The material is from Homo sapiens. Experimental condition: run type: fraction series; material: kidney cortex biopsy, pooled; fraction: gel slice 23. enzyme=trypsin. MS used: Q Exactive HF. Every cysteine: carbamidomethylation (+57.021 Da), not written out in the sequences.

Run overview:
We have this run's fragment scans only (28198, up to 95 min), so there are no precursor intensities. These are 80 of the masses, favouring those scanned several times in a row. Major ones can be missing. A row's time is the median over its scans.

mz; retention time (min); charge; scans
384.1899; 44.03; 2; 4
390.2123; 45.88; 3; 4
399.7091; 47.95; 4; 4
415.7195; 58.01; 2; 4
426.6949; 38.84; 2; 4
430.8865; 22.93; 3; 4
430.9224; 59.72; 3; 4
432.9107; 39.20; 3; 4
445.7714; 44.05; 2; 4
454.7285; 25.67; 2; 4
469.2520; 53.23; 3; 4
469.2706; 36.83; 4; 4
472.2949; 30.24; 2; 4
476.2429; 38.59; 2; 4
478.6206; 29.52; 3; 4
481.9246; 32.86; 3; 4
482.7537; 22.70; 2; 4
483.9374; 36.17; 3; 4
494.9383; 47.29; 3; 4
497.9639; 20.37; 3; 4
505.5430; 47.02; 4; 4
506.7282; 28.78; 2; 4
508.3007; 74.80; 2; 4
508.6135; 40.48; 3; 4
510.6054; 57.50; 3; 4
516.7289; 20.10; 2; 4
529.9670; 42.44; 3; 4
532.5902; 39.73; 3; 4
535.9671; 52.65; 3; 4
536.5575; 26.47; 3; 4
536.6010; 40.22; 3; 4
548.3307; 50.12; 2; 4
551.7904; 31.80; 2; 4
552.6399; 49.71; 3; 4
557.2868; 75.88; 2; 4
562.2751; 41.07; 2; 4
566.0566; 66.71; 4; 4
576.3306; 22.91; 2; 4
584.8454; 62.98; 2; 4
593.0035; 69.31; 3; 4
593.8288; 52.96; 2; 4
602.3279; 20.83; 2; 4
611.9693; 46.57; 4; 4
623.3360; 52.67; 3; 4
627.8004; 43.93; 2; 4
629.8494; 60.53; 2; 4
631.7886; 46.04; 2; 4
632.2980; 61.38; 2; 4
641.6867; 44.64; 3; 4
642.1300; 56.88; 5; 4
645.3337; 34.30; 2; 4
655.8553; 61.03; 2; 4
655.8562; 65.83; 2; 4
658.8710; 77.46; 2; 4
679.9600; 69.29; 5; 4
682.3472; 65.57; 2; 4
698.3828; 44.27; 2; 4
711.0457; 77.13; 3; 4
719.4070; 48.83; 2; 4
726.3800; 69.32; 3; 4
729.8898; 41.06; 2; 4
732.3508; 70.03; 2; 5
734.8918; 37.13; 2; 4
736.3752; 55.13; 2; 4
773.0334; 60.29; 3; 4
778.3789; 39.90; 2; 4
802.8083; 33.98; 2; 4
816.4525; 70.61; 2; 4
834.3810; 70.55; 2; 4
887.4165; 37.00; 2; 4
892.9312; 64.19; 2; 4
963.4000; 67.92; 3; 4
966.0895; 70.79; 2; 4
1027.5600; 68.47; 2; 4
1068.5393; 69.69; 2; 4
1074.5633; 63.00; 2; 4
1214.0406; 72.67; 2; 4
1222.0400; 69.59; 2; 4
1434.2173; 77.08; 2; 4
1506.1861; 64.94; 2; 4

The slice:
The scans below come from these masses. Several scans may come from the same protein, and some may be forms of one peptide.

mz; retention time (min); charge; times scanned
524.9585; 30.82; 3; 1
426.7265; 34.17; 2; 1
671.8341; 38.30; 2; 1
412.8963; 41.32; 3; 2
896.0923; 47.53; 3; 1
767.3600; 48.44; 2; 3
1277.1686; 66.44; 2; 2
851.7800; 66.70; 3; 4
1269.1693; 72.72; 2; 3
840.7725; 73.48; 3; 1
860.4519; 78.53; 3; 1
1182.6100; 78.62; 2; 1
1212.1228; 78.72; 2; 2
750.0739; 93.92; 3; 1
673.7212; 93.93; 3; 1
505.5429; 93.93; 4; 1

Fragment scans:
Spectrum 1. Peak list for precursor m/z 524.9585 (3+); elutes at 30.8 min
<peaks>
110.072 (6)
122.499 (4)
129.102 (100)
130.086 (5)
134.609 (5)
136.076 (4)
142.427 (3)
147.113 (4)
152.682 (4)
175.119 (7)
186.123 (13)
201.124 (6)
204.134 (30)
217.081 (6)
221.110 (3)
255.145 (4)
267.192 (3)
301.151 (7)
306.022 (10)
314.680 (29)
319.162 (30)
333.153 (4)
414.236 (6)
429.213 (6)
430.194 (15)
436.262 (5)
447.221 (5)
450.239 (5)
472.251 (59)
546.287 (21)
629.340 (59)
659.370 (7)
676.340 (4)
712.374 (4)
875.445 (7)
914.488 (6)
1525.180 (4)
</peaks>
Proposed peptide: GKDIKGVSEIVQN[+0.9840]GK (99%)
Interpreted peaks: 129.10 = y1-H2O, 130.09 = y1-NH3, 147.11 = y1, 186.12 = b2, 204.13 = y2, 301.15 = b3, 319.16 = y3, 414.24 = b4, 430.19 = y4-NH3, 447.22 = y4, 546.29 = y5, 659.37 = y6, 875.45 = y8, 914.49 = b9

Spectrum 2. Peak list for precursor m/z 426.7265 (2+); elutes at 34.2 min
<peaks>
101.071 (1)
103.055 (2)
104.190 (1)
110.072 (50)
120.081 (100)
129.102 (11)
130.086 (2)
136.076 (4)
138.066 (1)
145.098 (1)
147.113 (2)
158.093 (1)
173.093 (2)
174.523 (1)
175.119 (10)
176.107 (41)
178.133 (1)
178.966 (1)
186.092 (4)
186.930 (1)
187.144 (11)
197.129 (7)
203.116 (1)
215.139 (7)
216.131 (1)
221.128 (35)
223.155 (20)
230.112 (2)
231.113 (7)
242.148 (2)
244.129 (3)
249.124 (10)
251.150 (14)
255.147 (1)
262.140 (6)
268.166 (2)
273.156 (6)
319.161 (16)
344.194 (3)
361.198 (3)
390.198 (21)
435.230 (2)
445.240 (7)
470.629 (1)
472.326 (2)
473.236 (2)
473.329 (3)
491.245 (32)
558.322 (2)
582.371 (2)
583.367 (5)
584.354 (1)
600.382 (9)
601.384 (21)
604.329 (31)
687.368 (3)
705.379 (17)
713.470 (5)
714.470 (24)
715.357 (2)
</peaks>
Proposed peptide: FTITAGS[+27.9949]K (90%)
Interpreted peaks: 120.08 = immonium F, 129.10 = y1-H2O, 130.09 = y1-NH3, 145.10 = int(TA-CO), 147.11 = y1, 173.09 = int(TA), 187.14 = int(TI-CO), 197.13 = int(TI-H2O), 215.14 = int(TI), 221.13 = a2, 230.11 = int(TAG), 231.11 = b2-H2O, 244.13 = y2-H2O, 249.12 = b2, 262.14 = y2, 319.16 = y3, 344.19 = b3-H2O, 390.20 = y4, 445.24 = b4-H2O, 473.24 = y5-H2O, 491.25 = y5, 604.33 = y6, 687.37 = y7-H2O, 705.38 = y7

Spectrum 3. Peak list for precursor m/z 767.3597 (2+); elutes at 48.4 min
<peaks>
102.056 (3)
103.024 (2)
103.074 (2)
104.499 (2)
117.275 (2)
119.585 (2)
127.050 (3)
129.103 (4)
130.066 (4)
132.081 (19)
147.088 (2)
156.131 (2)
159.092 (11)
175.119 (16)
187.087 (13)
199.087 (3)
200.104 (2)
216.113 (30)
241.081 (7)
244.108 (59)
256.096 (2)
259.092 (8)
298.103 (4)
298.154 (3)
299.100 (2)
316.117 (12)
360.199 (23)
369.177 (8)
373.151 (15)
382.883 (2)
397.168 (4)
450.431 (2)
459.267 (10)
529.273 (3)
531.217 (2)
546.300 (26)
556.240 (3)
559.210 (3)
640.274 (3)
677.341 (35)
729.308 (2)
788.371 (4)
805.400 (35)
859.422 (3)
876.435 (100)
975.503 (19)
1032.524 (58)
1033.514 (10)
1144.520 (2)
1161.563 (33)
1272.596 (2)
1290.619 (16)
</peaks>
Proposed peptide: GWEEGVAQMSVGQR (99%)
Interpreted peaks: 102.06 = immonium E, 159.09 = immonium W, 175.12 = y1, 200.10 = int(AQ), 216.11 = a2, 241.08 = int(EE-H2O), 244.11 = b2, 259.09 = int(EE), 298.10 = int(EEG-H2O), 316.12 = int(EEG), 360.20 = y3, 373.15 = b3, 459.27 = y4, 529.27 = y5-NH3, 531.22 = a5, 546.30 = y5, 559.21 = b5, 640.27 = b6-H2O, 677.34 = y6, 788.37 = y7-NH3, 805.40 = y7, 876.44 = y8, 975.50 = y9, 1032.52 = y10, 1161.56 = y11, 1272.60 = y12-H2O, 1290.62 = y12

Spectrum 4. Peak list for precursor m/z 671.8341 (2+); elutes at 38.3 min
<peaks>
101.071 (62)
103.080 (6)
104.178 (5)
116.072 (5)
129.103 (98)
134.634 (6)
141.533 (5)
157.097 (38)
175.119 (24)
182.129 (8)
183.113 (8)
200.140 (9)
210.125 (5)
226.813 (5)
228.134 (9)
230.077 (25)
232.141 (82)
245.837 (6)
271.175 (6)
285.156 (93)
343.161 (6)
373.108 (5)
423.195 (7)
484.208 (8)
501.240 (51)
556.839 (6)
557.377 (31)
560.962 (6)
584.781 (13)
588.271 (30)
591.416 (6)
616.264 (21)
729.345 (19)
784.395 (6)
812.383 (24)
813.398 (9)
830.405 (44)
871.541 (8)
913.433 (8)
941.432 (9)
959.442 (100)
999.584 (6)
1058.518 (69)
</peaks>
Proposed peptide: GVQVETIS[+27.9949]PGDGR (85%)
Interpreted peaks: 101.07 = immonium Q, 129.10 = a2, 157.10 = b2, 175.12 = y1, 200.14 = int(VQ-CO), 228.13 = int(VQ), 230.08 = int(GDG), 232.14 = y2, 285.16 = b3, 484.21 = y5-NH3, 501.24 = y5, 584.78 = y11-H2O(2+), 616.26 = y6, 729.35 = y7, 812.38 = y8-H2O, 830.41 = y8, 941.43 = y9-H2O, 959.44 = y9, 1058.52 = y10

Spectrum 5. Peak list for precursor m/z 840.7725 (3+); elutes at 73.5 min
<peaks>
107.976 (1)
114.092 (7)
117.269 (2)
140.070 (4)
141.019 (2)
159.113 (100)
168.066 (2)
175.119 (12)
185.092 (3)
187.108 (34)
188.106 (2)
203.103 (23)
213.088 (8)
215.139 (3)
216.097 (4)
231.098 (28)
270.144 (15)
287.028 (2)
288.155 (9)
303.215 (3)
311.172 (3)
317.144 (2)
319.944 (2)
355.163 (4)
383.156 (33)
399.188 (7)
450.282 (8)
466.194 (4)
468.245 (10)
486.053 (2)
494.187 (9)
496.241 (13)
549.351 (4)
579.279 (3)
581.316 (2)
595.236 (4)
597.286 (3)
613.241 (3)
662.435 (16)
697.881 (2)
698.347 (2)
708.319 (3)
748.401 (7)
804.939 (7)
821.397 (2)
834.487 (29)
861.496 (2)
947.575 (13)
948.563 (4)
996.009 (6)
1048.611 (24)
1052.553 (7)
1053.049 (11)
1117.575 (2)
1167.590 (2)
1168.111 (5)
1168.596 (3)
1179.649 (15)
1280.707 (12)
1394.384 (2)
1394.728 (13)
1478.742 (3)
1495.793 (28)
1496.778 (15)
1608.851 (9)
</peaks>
Proposed peptide: SVTELN[-17.0265]GDIITNTMTLGDIVFKR (70%)
Interpreted peaks: 159.11 = a2, 175.12 = y1, 187.11 = b2, 203.10 = int(TE-CO), 213.09 = int(TE-H2O), 215.14 = int(IT), 216.10 = int(TN), 231.10 = int(TE), 270.14 = b3-H2O, 288.16 = b3, 303.22 = y2, 317.14 = int(TNT), 383.16 = int(LN[-17.0265]GD), 399.19 = b4-H2O, 450.28 = y3, 549.35 = y4, 581.32 = y10-H2O(2+), 662.44 = y5, 697.88 = y12(2+), 748.40 = y13(2+), 804.94 = y14(2+), 834.49 = y7, 861.50 = y15(2+), 947.58 = y8, 996.01 = y18(2+), 1048.61 = y9, 1052.55 = y19(2+), 1053.05 = y19(2+) isotope, 1167.59 = y21(2+), 1179.65 = y10, 1280.71 = y11, 1394.73 = y12, 1478.74 = y13-NH3, 1495.79 = y13, 1608.85 = y14

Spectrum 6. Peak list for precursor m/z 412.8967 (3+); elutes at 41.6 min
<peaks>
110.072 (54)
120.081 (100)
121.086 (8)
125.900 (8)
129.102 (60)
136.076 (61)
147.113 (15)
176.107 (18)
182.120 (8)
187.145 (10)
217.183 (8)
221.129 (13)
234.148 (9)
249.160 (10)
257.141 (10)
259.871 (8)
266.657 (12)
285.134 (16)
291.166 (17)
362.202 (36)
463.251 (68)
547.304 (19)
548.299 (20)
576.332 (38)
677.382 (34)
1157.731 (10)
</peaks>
Proposed peptide: HFKFTITAGSK (99%)
Interpreted peaks: 110.07 = immonium H, 120.08 = immonium F, 121.09 = immonium F isotope, 129.10 = y1-H2O, 147.11 = y1, 234.15 = y2, 257.14 = a2, 285.13 = b2, 291.17 = y3, 362.20 = y4, 463.25 = y5, 576.33 = y6, 677.38 = y7

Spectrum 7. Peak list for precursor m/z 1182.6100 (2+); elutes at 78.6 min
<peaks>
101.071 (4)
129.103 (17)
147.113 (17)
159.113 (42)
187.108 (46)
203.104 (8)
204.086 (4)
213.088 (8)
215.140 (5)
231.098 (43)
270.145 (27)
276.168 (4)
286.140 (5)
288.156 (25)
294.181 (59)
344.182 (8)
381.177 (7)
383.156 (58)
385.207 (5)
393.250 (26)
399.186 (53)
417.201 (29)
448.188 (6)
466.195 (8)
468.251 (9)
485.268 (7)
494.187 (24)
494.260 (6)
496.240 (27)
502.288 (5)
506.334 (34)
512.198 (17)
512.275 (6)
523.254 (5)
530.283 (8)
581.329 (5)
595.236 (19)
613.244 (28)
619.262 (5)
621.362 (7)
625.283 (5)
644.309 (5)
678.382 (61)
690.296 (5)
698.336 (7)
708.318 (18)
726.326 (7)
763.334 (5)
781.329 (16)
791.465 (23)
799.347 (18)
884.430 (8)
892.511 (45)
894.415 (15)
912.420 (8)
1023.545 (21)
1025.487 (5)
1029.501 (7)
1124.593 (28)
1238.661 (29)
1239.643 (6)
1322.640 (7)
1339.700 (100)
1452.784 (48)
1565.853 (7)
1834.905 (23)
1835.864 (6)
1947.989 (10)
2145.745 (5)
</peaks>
Proposed peptide: SVTELN[-17.0265]GDIITNTMTLGDIVFK (70%)
Interpreted peaks: 129.10 = y1-H2O, 147.11 = y1, 159.11 = a2, 187.11 = b2, 203.10 = int(TE-CO), 213.09 = int(TE-H2O), 215.14 = int(IT), 231.10 = int(TE), 270.15 = b3-H2O, 276.17 = y2-H2O, 286.14 = int(GDI), 288.16 = b3, 294.18 = y2, 344.18 = int(TEL), 383.16 = int(LN[-17.0265]GD), 385.21 = int(GDIV), 393.25 = y3, 399.19 = b4-H2O, 417.20 = b4, 448.19 = int(TNTM), 502.29 = a5, 506.33 = y4, 512.28 = b5-H2O, 530.28 = b5, 621.36 = y5, 678.38 = y6, 781.33 = b8-H2O, 791.47 = y7, 799.35 = b8, 884.43 = a9, 892.51 = y8, 894.42 = b9-H2O, 912.42 = b9, 1023.55 = y9, 1124.59 = y10, 1238.66 = y11, 1339.70 = y12, 1452.78 = y13, 1565.85 = y14, 1834.91 = y17, 1947.99 = y18

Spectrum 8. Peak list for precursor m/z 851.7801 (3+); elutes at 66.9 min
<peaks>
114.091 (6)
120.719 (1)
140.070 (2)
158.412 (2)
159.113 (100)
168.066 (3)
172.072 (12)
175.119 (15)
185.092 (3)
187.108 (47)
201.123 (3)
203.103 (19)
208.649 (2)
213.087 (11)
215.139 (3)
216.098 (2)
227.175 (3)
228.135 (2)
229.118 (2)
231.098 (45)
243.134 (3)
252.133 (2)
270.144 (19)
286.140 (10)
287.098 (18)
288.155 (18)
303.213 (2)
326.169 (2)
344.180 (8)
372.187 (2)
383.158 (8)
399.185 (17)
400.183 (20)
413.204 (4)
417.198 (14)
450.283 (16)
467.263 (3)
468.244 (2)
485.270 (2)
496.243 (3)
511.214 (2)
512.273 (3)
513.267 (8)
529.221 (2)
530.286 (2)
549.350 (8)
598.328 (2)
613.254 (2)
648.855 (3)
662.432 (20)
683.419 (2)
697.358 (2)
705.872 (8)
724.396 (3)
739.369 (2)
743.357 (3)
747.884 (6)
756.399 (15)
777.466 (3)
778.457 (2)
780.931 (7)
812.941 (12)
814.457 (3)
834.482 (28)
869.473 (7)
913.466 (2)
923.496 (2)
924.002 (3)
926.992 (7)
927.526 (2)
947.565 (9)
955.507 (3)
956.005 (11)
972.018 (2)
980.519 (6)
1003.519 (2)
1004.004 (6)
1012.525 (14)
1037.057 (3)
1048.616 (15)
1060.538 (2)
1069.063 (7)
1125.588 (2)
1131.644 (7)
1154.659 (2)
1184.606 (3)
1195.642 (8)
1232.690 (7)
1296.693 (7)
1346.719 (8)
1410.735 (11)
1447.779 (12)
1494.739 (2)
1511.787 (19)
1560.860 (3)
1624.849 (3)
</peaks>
Proposed peptide: SVTELNGDIITNTM[+15.9949]TLGDIVFKR (99%)
Interpreted peaks: 159.11 = a2, 172.07 = int(NG), 175.12 = y1, 187.11 = b2, 201.12 = int(VT), 203.10 = int(TE-CO), 213.09 = int(TE-H2O), 215.14 = int(IT), 216.10 = int(TN), 227.18 = int(II), 228.14 = int(LN), 229.12 = int(DI), 231.10 = int(TE), 243.13 = int(EL), 270.14 = b3-H2O, 286.14 = int(GDI), 287.10 = int(NGD), 288.16 = b3, 303.21 = y2, 326.17 = int(TEL-H2O), 344.18 = int(TEL), 399.19 = b4-H2O, 400.18 = int(LNGD), 417.20 = b4, 450.28 = y3, 512.27 = b5-H2O, 530.29 = b5, 549.35 = y4, 598.33 = y10(2+), 648.86 = y11(2+), 662.43 = y5, 697.36 = y12-NH3(2+), 705.87 = y12(2+), 724.40 = y13-CH4SO(2+), 747.88 = y13-NH3(2+), 756.40 = y13(2+), 777.47 = y6, 812.94 = y14(2+), 834.48 = y7, 869.47 = y15(2+), 926.99 = y16(2+), 947.57 = y8, 955.51 = y17(2+), 1003.52 = y18-H2O(2+), 1004.00 = y18-NH3(2+), 1012.53 = y18(2+), 1048.62 = y9, 1069.06 = y19(2+), 1125.59 = b11-H2O, 1131.64 = y10-CH4SO, 1195.64 = y10, 1296.69 = y11, 1410.74 = y12, 1447.78 = y13-CH4SO, 1494.74 = y13-NH3, 1511.79 = y13, 1624.85 = y14

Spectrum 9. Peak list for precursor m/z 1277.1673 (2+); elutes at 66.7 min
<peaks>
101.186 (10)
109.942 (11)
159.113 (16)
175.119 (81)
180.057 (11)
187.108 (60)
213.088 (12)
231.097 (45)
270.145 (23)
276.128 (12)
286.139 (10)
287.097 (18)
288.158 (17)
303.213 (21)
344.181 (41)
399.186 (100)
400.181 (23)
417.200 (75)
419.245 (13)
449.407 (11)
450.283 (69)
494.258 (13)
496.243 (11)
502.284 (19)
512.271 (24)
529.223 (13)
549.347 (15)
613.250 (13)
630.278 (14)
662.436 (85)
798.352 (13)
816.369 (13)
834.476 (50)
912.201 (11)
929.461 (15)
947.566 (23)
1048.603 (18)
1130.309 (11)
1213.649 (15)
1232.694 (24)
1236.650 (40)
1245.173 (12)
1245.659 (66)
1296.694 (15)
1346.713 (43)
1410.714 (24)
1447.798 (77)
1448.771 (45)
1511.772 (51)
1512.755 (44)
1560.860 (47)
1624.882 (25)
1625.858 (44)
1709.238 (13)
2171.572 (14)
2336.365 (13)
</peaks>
Same neutral mass as scan 8, at another charge and at about the same time. Shared peaks include scan 8's y5, y7, y8, y9, y11, y12, y13 and y14.
Proposed peptide: SVTELNGDIITNTM[+15.9949]TLGDIVFKR (99%)
Interpreted peaks: 159.11 = a2, 175.12 = y1, 187.11 = b2, 213.09 = int(TE-H2O), 231.10 = int(TE), 270.15 = b3-H2O, 286.14 = int(GDI), 287.10 = int(NGD), 288.16 = b3, 303.21 = y2, 344.18 = int(TEL), 399.19 = b4-H2O, 400.18 = int(LNGD), 417.20 = b4, 450.28 = y3, 512.27 = b5-H2O, 549.35 = y4, 662.44 = y5, 798.35 = b8-H2O, 816.37 = b8, 834.48 = y7, 929.46 = b9, 947.57 = y8, 1048.60 = y9, 1232.69 = y11-CH4SO, 1296.69 = y11, 1410.71 = y12, 1511.77 = y13, 1624.88 = y14

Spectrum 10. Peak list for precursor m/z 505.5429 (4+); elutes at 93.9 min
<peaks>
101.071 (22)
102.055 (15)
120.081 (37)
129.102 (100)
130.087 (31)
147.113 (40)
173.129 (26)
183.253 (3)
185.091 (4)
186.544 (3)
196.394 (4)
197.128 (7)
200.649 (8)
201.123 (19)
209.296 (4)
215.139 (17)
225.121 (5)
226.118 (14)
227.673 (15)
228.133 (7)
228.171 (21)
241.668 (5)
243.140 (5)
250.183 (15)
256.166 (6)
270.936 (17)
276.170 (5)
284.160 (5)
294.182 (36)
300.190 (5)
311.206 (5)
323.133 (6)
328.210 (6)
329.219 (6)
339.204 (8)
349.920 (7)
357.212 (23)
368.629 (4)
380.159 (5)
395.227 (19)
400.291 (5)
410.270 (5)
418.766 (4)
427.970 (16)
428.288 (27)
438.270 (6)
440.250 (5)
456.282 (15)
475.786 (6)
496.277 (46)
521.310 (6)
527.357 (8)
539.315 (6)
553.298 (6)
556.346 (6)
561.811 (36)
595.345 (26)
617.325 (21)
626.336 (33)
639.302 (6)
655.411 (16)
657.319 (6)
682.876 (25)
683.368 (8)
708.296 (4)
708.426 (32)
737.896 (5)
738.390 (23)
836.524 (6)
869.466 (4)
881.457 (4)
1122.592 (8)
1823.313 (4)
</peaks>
Proposed peptide: VKTVVQLEGDNKLVTTFK (99%)
Interpreted peaks: 101.07 = immonium Q, 102.06 = immonium E, 120.08 = immonium F, 129.10 = y1-H2O, 130.09 = y1-NH3, 147.11 = y1, 173.13 = int(TV-CO), 201.12 = int(TV), 228.13 = int(VQ), 228.17 = b2, 276.17 = y2-H2O, 294.18 = y2, 300.19 = int(TVV), 311.21 = b3-H2O, 328.21 = b6(2+), 329.22 = b3, 395.23 = y3, 400.29 = a4, 418.77 = y7(2+), 428.29 = b4, 475.79 = y8(2+), 496.28 = y4, 527.36 = b5, 553.30 = y10-NH3(2+), 561.81 = y10(2+), 595.35 = y5, 617.33 = y11-H2O(2+), 626.34 = y11(2+), 655.41 = b6, 682.88 = y12(2+), 708.43 = y6, 737.90 = y13-H2O(2+), 738.39 = y13-NH3(2+), 836.52 = y7

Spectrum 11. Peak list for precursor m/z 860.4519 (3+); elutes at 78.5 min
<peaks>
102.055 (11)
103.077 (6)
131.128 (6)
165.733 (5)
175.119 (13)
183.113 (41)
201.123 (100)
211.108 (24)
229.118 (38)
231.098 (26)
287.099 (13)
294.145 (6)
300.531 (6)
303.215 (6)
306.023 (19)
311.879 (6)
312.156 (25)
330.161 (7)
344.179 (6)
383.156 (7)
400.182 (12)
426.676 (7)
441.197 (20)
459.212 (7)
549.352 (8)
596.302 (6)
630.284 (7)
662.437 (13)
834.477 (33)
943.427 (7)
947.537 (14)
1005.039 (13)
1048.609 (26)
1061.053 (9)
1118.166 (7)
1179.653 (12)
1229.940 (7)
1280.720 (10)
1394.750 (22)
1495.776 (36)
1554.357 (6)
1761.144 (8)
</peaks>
Relative to scan 9, the neutral mass is about 26.01 Da heavier. Recurring here: that scan's y1, y2, y4, y5, y7 and y9.
Proposed peptide: [+42.0106]-SVTELNGDIITNTMTLGDIVFKR (90%)
Interpreted peaks: 102.06 = a1, 175.12 = y1, 201.12 = a2, 211.11 = b2-H2O, 229.12 = b2, 231.10 = int(TE), 287.10 = int(NGD), 303.22 = y2, 312.16 = b3-H2O, 330.16 = b3, 344.18 = int(TEL), 400.18 = int(LNGD), 441.20 = b4-H2O, 459.21 = b4, 549.35 = y4, 662.44 = y5, 834.48 = y7, 1048.61 = y9, 1061.05 = y19(2+), 1179.65 = y10, 1280.72 = y11, 1394.75 = y12, 1495.78 = y13

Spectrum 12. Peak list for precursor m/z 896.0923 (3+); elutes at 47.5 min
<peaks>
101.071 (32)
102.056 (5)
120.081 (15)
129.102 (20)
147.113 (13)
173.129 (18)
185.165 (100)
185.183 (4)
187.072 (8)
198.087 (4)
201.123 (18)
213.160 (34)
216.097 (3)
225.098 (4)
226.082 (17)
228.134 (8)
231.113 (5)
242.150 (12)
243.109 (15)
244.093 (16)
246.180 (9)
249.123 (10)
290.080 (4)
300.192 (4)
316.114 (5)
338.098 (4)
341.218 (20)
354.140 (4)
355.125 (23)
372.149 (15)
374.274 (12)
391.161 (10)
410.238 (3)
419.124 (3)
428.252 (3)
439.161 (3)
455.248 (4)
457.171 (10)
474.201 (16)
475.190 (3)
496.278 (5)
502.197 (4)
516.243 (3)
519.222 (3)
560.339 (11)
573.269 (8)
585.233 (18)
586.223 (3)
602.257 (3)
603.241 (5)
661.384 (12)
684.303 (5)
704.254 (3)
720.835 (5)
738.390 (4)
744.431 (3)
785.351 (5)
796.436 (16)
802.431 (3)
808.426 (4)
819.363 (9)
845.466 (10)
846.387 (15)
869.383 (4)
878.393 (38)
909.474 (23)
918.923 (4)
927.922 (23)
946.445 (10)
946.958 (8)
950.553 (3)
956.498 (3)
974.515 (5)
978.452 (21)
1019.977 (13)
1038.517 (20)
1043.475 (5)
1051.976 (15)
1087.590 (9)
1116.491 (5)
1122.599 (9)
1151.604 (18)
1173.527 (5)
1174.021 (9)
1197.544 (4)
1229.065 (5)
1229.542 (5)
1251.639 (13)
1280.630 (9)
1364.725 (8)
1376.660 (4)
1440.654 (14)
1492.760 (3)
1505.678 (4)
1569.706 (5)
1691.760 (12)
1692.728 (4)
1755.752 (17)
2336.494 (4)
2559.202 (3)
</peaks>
Proposed peptide: VIQNEFTVGEECELETM[+15.9949]TGEKVK (99%)
Interpreted peaks: 101.07 = immonium Q, 102.06 = immonium E, 120.08 = immonium F, 129.10 = y1-H2O, 147.11 = y1, 173.13 = int(TV-CO), 185.17 = a2, 187.07 = int(GE), 201.12 = int(TV), 213.16 = b2, 216.10 = int(NE-CO), 226.08 = int(NE-H2O), 231.11 = int(FT-H2O), 242.15 = int(IQ), 243.11 = int(QN), 244.09 = int(NE), 246.18 = y2, 249.12 = int(FT), 290.08 = int(EC), 316.11 = int(GEE), 341.22 = b3, 354.14 = int(QNE-H2O), 372.15 = int(QNE), 374.27 = y3, 391.16 = int(NEF), 419.12 = int(EEC), 455.25 = y8(2+), 519.22 = int(QNEF), 560.34 = y5, 661.38 = y6, 720.84 = y12(2+), 785.35 = y13(2+), 808.43 = y7, 845.47 = y8-CH4SO, 846.39 = y15-CH4SO(2+), 869.38 = y15-H2O(2+), 878.39 = y15(2+), 909.47 = y8, 918.92 = y16-H2O(2+), 927.92 = y16(2+), 946.45 = y17-CH4SO(2+), 974.52 = y9-CH4SO, 978.45 = y17(2+), 1019.98 = y18-CH4SO(2+), 1038.52 = y9, 1043.48 = y18-NH3(2+), 1051.98 = y18(2+), 1087.59 = y10-CH4SO, 1116.49 = y19(2+), 1151.60 = y10, 1173.53 = y20(2+), 1174.02 = y20(2+) isotope, 1229.07 = y21-NH3(2+), 1280.63 = y11, 1376.66 = y12-CH4SO, 1440.65 = y12, 1569.71 = y13, 1755.75 = y15

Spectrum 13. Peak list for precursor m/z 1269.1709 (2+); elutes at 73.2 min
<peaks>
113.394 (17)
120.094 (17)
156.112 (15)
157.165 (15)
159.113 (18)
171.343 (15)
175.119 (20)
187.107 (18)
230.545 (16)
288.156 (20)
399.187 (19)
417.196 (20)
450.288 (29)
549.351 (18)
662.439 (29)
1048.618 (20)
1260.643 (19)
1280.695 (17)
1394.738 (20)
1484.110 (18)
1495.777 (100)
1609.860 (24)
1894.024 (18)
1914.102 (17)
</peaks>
Against scan 8, this peptide measures about 15.99 Da lighter. The peaks in common include that scan's b2, b3, b4, y1, y3, y4, y5 and y9. Shifted by that mass: scan 8's y11 to 1280.70, y12 to 1394.74, y13 to 1495.78.
Proposed peptide: SVTELNGDIITNTMTLGDIVFKR (99%)
Interpreted peaks: 159.11 = a2, 175.12 = y1, 187.11 = b2, 288.16 = b3, 399.19 = b4-H2O, 417.20 = b4, 450.29 = y3, 549.35 = y4, 662.44 = y5, 1048.62 = y9, 1260.64 = prec-NH3(2+), 1280.70 = y11, 1394.74 = y12, 1495.78 = y13, 1894.02 = y17

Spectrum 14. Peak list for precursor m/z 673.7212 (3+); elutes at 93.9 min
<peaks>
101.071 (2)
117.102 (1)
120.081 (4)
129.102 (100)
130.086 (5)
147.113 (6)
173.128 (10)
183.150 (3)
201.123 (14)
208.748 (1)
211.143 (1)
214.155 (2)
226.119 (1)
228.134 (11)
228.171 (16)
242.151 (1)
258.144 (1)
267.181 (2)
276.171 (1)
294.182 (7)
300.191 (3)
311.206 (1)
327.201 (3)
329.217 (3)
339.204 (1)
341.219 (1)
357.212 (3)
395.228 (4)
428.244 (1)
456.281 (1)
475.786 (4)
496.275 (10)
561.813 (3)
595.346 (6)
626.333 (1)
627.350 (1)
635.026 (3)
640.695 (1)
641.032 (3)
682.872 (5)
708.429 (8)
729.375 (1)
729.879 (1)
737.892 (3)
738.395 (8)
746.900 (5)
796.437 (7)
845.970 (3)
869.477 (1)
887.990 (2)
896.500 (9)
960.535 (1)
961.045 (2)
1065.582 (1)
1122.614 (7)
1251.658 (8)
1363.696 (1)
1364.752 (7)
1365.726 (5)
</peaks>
Same neutral mass as scan 10, in a different charge state and at about the same time. Recurring here: scan 10's y3, y4, y5, y6, y8(2+), y10(2+), y11(2+) and y12(2+).
Proposed peptide: VKTVVQLEGDNKLVTTFK (99%)
Interpreted peaks: 101.07 = immonium Q, 120.08 = immonium F, 129.10 = y1-H2O, 130.09 = y1-NH3, 147.11 = y1, 173.13 = int(TV-CO), 201.12 = int(TV), 211.14 = b2-NH3, 214.16 = int(QL-CO), 228.13 = int(VQ), 228.17 = b2, 242.15 = int(QL), 276.17 = y2-H2O, 294.18 = y2, 300.19 = int(TVV), 311.21 = b3-H2O, 327.20 = int(VVQ), 329.22 = b3, 341.22 = int(VQL), 395.23 = y3, 475.79 = y8(2+), 496.28 = y4, 561.81 = y10(2+), 595.35 = y5, 626.33 = y11(2+), 640.70 = y17(3+), 682.87 = y12(2+), 708.43 = y6, 737.89 = y13-H2O(2+), 738.40 = y13-NH3(2+), 746.90 = y13(2+), 796.44 = y14(2+), 845.97 = y15(2+), 887.99 = y16-NH3(2+), 896.50 = y16(2+), 960.54 = y17(2+), 961.05 = y17(2+) isotope, 1065.58 = y9, 1122.61 = y10, 1251.66 = y11, 1364.75 = y12

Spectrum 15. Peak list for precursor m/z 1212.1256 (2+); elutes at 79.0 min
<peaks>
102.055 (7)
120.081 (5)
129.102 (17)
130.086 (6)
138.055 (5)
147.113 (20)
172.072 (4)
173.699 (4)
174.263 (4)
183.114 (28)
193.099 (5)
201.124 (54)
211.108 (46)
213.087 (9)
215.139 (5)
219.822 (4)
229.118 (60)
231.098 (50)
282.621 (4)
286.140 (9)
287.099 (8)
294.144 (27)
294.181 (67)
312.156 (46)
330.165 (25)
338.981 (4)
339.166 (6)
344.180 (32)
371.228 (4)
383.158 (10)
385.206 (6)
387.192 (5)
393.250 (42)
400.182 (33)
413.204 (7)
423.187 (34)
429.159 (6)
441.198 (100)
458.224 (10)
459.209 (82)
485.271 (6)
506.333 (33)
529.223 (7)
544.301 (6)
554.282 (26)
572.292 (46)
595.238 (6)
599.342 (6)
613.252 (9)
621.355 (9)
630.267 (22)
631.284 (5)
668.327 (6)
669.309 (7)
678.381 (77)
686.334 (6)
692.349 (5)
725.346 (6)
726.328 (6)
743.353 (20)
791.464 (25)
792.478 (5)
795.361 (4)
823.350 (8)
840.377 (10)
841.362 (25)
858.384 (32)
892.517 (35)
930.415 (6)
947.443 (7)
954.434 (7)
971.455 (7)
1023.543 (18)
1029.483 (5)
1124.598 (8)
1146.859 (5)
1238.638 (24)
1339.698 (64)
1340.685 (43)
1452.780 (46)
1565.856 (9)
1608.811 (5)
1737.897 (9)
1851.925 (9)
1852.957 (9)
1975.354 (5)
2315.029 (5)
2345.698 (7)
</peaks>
Compared with scan 11, the neutral mass is about 156.10 Da lighter. Recurring here: that scan's b2, b3 and b4. Moved by the same mass: that scan's y2 to 147.11 (y1 here), y4 to 393.25 (y3 here), y5 to 506.33 (y4 here), y7 to 678.38 (y6 here), y9 to 892.52 (y8 here).
Proposed peptide: [+42.0106]-SVTELNGDIITNTMTLGDIVFK (85%)
Interpreted peaks: 102.06 = a1, 120.08 = immonium F, 129.10 = y1-H2O, 130.09 = y1-NH3, 147.11 = y1, 172.07 = int(NG), 201.12 = a2, 211.11 = b2-H2O, 213.09 = int(TE-H2O), 215.14 = int(IT), 229.12 = b2, 231.10 = int(TE), 286.14 = int(GDI), 287.10 = int(NGD), 294.18 = y2, 312.16 = b3-H2O, 330.17 = b3, 344.18 = int(TEL), 385.21 = int(GDIV), 393.25 = y3, 400.18 = int(LNGD), 441.20 = b4-H2O, 458.22 = int(TELN), 459.21 = b4, 506.33 = y4, 544.30 = a5, 554.28 = b5-H2O, 572.29 = b5, 621.36 = y5, 668.33 = b6-H2O, 669.31 = b6-NH3, 678.38 = y6, 686.33 = b6, 725.35 = b7-H2O, 726.33 = b7-NH3, 743.35 = b7, 791.46 = y7, 840.38 = b8-H2O, 841.36 = b8-NH3, 858.38 = b8, 892.52 = y8, 954.43 = b9-NH3, 971.46 = b9, 1023.54 = y9, 1124.60 = y10, 1238.64 = y11, 1339.70 = y12, 1452.78 = y13, 1565.86 = y14, 1737.90 = y16

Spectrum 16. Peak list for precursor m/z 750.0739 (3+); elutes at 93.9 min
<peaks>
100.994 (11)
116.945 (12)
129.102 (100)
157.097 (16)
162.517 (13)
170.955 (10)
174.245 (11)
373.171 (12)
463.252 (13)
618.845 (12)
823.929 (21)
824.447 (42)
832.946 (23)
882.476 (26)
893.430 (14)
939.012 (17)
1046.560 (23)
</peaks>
Proposed peptide: GVSEIVQNGKHFKFTITAGSK (90%)
Interpreted peaks: 129.10 = a2, 157.10 = b2, 373.17 = b4, 463.25 = y5, 618.85 = y11(2+), 823.93 = y15-NH3(2+), 824.45 = y8, 1046.56 = y19(2+)

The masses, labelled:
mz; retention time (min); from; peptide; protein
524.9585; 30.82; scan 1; GKDIKGVSEIVQN[+0.9840]GK; FABP1
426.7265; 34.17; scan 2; FTITAGS[+27.9949]K; FABP1
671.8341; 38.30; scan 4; GVQVETIS[+27.9949]PGDGR; FKBP1A
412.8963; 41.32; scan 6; HFKFTITAGSK; FABP1
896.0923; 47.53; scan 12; VIQNEFTVGEECELETM[+15.9949]TGEKVK; FABP1 (or a close relative)
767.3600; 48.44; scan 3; GWEEGVAQMSVGQR; FKBP1A
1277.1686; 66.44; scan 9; SVTELNGDIITNTM[+15.9949]TLGDIVFKR; FABP1 (or a close relative)
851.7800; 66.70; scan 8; SVTELNGDIITNTM[+15.9949]TLGDIVFKR; FABP1 (or a close relative)
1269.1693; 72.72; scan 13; SVTELNGDIITNTMTLGDIVFKR; FABP1 (or a close relative)
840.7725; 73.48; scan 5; SVTELN[-17.0265]GDIITNTMTLGDIVFKR (uncertain); FABP1 (or a close relative), if the peptide is right
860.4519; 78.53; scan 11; [+42.0106]-SVTELNGDIITNTMTLGDIVFKR; FABP1 (or a close relative)
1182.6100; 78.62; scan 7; SVTELN[-17.0265]GDIITNTMTLGDIVFK (uncertain); FABP1 (or a close relative), if the peptide is right
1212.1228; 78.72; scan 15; [+42.0106]-SVTELNGDIITNTMTLGDIVFK; FABP1 (or a close relative)
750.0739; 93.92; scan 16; GVSEIVQNGKHFKFTITAGSK; FABP1
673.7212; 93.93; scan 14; VKTVVQLEGDNKLVTTFK; FABP1 (or a close relative)
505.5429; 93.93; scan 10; VKTVVQLEGDNKLVTTFK; FABP1 (or a close relative)

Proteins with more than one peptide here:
- Scans 1, 2, 6, 8, 9, 10, 11, 12, 13, 14, 15 and 16: 8 peptides of Fatty acid-binding protein, liver (FABP1, P07148). These scans cover residues 32-96 and 100-122 of its 127 residues. 4 of the peptides could also come from a close relative. Scans 5 and 7 may belong here too.
- Scans 3 and 4: 2 peptides of Peptidyl-prolyl cis-trans isomerase FKBP1A (FKBP1A, P62942). These scans cover residues 2-14 and 59-72 of its 108 residues.